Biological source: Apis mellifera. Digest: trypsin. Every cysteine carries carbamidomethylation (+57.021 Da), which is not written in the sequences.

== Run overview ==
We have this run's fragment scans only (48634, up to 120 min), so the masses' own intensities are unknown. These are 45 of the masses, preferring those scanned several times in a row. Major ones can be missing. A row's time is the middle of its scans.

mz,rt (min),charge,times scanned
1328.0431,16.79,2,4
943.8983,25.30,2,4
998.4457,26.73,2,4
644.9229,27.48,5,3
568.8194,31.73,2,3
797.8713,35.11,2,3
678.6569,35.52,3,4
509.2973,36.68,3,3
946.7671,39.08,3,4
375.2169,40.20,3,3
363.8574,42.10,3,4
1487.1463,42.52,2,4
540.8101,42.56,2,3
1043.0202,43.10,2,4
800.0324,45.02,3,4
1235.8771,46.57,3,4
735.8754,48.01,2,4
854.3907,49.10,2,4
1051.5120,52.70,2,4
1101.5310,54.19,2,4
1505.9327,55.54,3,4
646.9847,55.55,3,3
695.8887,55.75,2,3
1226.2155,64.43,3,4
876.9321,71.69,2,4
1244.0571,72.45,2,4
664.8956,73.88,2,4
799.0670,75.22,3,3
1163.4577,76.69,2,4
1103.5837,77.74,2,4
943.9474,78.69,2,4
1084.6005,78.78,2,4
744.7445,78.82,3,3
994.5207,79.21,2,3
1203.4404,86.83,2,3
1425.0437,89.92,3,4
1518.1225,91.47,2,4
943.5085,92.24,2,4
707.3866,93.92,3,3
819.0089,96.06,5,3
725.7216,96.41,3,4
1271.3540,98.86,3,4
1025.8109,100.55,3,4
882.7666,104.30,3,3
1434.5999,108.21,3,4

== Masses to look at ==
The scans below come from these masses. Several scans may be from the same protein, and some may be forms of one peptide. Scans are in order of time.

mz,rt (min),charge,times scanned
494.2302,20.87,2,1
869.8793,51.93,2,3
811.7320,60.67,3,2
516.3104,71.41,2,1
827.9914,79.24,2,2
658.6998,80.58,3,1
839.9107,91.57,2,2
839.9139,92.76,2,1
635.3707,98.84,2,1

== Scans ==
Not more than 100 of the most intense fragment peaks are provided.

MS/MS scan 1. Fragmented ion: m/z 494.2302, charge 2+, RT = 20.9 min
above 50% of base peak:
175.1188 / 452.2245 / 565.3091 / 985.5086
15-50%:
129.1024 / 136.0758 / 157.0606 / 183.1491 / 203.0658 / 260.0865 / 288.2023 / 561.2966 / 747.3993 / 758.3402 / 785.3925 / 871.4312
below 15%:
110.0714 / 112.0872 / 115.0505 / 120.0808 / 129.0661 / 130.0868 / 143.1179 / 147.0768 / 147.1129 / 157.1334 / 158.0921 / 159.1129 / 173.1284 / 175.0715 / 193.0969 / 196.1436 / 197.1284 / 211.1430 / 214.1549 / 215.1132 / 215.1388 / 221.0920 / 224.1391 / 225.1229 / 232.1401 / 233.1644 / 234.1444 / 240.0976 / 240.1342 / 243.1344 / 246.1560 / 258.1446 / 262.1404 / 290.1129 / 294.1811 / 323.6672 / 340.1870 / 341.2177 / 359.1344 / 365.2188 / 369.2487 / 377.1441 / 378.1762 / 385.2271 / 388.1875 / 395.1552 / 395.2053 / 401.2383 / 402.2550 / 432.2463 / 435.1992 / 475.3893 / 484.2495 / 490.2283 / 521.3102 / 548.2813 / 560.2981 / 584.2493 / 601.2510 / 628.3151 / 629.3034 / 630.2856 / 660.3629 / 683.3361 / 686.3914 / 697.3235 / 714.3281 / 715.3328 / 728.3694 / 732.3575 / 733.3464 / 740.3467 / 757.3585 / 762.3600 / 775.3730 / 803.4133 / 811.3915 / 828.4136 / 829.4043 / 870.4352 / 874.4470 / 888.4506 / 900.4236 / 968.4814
Peak labels:
175.1188  y1 +R
728.3694  y5
785.3925  y6 +G
900.4236  y7 +D
203.0658  b2 +SD
260.0865  b3 +G
158.0921  y1-NH3
175.0715  a2
112.0872  Imm-R-NH3
120.0808  Imm-F
136.0758  Imm-Y
Hits:
- SDGFDKYR (90%)

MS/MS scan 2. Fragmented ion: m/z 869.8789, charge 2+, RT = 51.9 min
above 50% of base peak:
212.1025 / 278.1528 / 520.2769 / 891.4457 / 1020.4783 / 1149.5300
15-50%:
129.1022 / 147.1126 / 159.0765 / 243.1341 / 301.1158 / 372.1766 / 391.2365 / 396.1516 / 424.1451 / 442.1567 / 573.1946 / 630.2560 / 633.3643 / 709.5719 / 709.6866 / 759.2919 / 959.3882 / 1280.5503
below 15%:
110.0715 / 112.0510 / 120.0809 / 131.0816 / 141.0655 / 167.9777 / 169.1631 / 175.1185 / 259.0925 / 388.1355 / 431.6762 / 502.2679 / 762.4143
Peak labels:
147.1126  y1 +K
278.1528  y2 +M
391.2365  y3 +I
520.2769  y4 +E
633.3643  y5 +I
762.4143  y6 +E
891.4457  y7 +E
1020.4783  y8 +E
1149.5300  y9 +E
1280.5503  y10 +M
159.0765  b2 +GT
129.1022  y1-H2O
502.2679  y4-H2O
141.0655  b2-H2O
212.1025  b3-H2O
442.1567  b5-NH3
573.1946  b6-NH3
131.0816  a2
243.1341  internal EI
259.0925  internal EE
301.1158  internal ADN
372.1766  internal EEI
388.1355  internal EEE
Hits:
- GTADNMEEEEIEIMK (99%)

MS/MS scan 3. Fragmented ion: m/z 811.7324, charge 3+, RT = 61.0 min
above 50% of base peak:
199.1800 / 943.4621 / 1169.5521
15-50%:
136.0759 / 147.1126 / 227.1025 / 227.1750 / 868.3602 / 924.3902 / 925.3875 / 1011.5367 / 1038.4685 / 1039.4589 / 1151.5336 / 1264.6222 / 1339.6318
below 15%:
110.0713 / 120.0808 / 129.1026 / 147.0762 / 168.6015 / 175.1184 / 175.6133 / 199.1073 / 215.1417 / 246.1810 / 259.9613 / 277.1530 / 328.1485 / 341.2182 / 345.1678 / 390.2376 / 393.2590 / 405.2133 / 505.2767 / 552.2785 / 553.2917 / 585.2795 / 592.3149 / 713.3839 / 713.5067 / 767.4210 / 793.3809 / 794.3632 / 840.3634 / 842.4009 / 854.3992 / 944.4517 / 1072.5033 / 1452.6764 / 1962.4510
Peak labels:
147.1126  y1 +K
246.1810  y2 +V
505.2767  y4 +CV
592.3149  y5 +S
842.4009  y7 +SY
943.4621  y8 +T
1072.5033  y9 +E
1169.5521  y10 +P
585.2795  y10 2+
1339.6318  y12 +GI
227.1750  b2 +LI
341.2182  b3 +N
1151.5336  b10
1264.6222  b11 +I
129.1026  y1-H2O
1038.4685  y18-NH3 2+
199.1800  a2
199.1073  internal PE-CO
227.1025  internal PE
328.1485  internal PET
110.0713  Imm-H
136.0759  Imm-Y
Hits:
- LINMDQEHLGIPETSYSCVVK (99%)

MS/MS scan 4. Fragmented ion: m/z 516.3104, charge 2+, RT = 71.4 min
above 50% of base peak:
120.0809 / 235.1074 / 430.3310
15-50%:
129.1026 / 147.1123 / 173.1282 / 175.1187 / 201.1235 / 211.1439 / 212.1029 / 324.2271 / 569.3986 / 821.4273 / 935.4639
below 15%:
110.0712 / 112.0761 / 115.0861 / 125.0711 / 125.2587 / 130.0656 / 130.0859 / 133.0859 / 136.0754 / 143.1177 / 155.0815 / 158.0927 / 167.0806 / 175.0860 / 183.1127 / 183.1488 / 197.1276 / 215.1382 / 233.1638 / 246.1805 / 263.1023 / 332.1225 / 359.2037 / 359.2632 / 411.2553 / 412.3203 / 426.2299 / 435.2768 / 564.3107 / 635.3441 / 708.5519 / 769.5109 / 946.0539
Peak labels:
147.1123  y1 +K
246.1805  y2 +V
359.2632  y3 +I
569.3986  y5 +PI
769.5109  y7 +SI
263.1023  b2 +DF
129.1026  y1-H2O
130.0859  y1-NH3
332.1225  b3-H2O
235.1074  a2
324.2271  internal IPI
411.2553  internal SIPI
120.0809  Imm-F
Hits:
- DFSIPIIVK (85%)
- something else (15%)

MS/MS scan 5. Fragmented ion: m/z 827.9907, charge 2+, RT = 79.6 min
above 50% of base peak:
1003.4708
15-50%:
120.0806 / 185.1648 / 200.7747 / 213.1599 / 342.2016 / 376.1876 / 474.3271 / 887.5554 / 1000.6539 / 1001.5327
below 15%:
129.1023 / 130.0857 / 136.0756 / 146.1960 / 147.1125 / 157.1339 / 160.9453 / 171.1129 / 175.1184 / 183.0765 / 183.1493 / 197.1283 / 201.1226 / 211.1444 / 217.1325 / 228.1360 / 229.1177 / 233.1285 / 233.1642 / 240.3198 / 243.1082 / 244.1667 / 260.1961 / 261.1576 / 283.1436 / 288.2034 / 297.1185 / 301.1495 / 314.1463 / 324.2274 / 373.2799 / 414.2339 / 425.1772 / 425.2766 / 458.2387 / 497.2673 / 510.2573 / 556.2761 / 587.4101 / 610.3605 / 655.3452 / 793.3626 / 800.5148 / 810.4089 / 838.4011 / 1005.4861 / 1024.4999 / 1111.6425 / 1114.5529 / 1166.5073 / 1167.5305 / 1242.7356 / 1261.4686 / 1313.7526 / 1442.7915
Peak labels:
147.1125  y1 +K
260.1961  y2 +L
373.2799  y3 +I
474.3271  y4 +T
587.4101  y5 +I
800.5148  y7 +NV
887.5554  y8 +S
1242.7356  y11 +NQL
213.1599  b2 +IV
342.2016  b3 +E
655.3452  b6 +ANQ
129.1023  y1-H2O
130.0857  y1-NH3
510.2573  b5-NH3
185.1648  a2
301.1495  internal SNV
314.1463  internal ANQ
414.2339  internal LSNV
Hits:
- IVEANQLSNVITILK (99%)

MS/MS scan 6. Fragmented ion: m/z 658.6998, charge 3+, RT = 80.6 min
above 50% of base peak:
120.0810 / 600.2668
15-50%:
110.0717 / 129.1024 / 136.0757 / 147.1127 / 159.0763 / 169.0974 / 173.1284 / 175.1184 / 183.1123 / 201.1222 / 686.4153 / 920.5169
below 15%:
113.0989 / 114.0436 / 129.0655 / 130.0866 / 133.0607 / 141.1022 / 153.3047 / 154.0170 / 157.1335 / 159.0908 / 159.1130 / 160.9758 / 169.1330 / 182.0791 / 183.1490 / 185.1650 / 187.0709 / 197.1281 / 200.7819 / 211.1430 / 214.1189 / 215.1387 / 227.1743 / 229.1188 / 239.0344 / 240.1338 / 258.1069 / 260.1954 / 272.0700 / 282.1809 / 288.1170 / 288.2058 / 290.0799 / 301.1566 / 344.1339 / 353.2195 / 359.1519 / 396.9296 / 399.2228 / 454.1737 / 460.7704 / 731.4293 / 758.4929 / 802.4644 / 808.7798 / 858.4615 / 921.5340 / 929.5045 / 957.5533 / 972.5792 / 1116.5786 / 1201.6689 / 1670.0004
Peak labels:
175.1184  y1 +R
288.2058  y2 +I
686.4153  y6
920.5169  y8 +PH
460.7704  y8 2+
290.0799  b2 +EC
272.0700  b2-H2O
110.0717  Imm-H
Hits:
- ECLSVIAPAIPHAVDLIR (50%)
- something else (50%)

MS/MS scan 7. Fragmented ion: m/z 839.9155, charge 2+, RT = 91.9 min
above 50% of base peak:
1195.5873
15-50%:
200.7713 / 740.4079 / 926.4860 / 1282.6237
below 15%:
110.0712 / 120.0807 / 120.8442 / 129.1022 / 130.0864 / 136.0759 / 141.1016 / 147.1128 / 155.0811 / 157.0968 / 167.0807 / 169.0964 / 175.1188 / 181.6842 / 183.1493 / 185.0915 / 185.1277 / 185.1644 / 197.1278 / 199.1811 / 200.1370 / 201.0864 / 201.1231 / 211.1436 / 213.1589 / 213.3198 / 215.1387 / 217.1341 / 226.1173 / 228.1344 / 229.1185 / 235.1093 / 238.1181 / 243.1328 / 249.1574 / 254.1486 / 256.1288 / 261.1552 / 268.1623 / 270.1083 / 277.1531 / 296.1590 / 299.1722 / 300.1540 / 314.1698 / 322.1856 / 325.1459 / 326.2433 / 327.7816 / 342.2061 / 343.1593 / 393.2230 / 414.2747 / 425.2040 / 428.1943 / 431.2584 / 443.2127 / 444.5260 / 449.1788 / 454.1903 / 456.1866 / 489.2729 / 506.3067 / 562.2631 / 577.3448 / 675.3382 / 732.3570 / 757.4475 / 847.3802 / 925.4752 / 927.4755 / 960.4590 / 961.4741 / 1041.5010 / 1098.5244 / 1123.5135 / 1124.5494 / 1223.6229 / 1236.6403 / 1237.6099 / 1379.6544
Peak labels:
175.1188  y1 +R
322.1856  y2 +F
393.2230  y3 +A
506.3067  y4 +I
577.3448  y5 +A
740.4079  y6 +Y
926.4860  y7 +W
1041.5010  y8 +D
1098.5244  y9 +G
1195.5873  y10 +P
1282.6237  y11 +S
1379.6544  y12 +P
229.1185  b2 +ID
300.1540  b3 +A
201.1231  a2
141.1016  internal AP-CO
155.0811  internal PG
157.0968  internal PS-CO
167.0807  internal PS-H2O
169.0964  internal AP
185.0915  internal PS
185.1277  internal AI
235.1093  internal YA
238.1181  internal APS-H2O
256.1288  internal APS
270.1083  internal PGD
454.1903  internal PSPGD
456.1866  internal PGDW
120.0807  Imm-F
136.0759  Imm-Y
Hits:
- IDAPSPGDWYAIAFR (99%)

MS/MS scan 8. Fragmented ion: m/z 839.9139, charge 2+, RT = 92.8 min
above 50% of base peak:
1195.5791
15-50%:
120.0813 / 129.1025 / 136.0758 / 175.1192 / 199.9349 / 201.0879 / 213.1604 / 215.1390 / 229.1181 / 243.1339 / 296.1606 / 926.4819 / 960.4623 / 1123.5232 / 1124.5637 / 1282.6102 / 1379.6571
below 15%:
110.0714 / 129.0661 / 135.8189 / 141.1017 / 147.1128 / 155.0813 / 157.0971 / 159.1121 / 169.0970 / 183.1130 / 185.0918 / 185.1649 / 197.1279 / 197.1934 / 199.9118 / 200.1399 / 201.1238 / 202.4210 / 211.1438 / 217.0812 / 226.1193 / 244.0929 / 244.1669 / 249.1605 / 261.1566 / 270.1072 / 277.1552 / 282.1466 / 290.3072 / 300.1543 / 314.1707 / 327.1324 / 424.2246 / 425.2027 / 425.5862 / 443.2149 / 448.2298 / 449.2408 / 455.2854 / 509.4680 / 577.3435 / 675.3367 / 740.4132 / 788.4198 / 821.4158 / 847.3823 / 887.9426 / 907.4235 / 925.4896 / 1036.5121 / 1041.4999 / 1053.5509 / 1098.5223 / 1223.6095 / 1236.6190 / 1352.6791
Same precursor as scan 7. The peaks in common include scan 7's y5, y6, y7, y8, y9, y10, y11 and y12.
Peak labels:
175.1192  y1 +R
577.3435  y5
740.4132  y6 +Y
926.4819  y7 +W
1041.4999  y8 +D
1098.5223  y9 +G
1195.5791  y10 +P
1282.6102  y11 +S
1379.6571  y12 +P
229.1181  b2 +ID
300.1543  b3 +A
282.1466  b3-H2O
201.1238  a2
270.1072  internal PGD
120.0813  Imm-F
136.0758  Imm-Y
Hits:
- IDAPSPGDWYAIAFR (99%)

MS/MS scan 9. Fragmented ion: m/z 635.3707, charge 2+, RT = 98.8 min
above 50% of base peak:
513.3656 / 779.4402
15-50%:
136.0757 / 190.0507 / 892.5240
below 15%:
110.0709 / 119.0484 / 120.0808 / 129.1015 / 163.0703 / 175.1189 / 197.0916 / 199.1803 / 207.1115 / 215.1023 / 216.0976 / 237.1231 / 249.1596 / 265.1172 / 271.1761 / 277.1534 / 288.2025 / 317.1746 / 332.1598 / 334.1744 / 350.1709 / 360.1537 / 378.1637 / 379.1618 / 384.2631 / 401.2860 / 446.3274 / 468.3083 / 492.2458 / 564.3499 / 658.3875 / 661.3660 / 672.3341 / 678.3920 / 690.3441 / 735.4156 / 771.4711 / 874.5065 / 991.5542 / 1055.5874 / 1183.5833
Peak labels: no assignments
Hits: unassigned

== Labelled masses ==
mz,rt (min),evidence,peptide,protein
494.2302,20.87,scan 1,SDGFDKYR,DNA sliding clamp PCNA (A0A7M7G2W6)
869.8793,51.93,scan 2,GTADNMEEEEIEIMK,Gephyrin isoform X1 (A0A7M7L048)
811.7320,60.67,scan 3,LINMDQEHLGIPETSYSCVVK,DNA sliding clamp PCNA (A0A7M7G2W6)
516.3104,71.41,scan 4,DFSIPIIVK,Gephyrin isoform X1 (A0A7M7L048)
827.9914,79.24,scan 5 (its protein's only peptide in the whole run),IVEANQLSNVITILK,type I protein arginine methyltransferase (A0A7M7L4H3) (rests on one peptide)
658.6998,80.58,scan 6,ECLSVIAPAIPHAVDLIR (uncertain),"Gephyrin isoform X1 (A0A7M7L048), if the peptide is right"
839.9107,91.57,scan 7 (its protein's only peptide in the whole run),IDAPSPGDWYAIAFR,Transmembrane protein 8B (A0A7M7L2N1) (rests on one peptide)
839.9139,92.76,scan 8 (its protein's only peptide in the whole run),IDAPSPGDWYAIAFR,Transmembrane protein 8B (A0A7M7L2N1) (rests on one peptide)
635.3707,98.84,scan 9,unlabelled,-

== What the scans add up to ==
- Scans 1 and 3: 2 peptides of DNA sliding clamp PCNA (727275, A0A7M7G2W6). These scans cover residues 54-61 and 118-138 of its 261 residues.
- Scans 2 and 4: 2 peptides of Gephyrin isoform X1 (LOC552364, A0A7M7L048). These scans cover residues 323-337 and 537-545 of its 624 residues. Scan 6 may belong here too.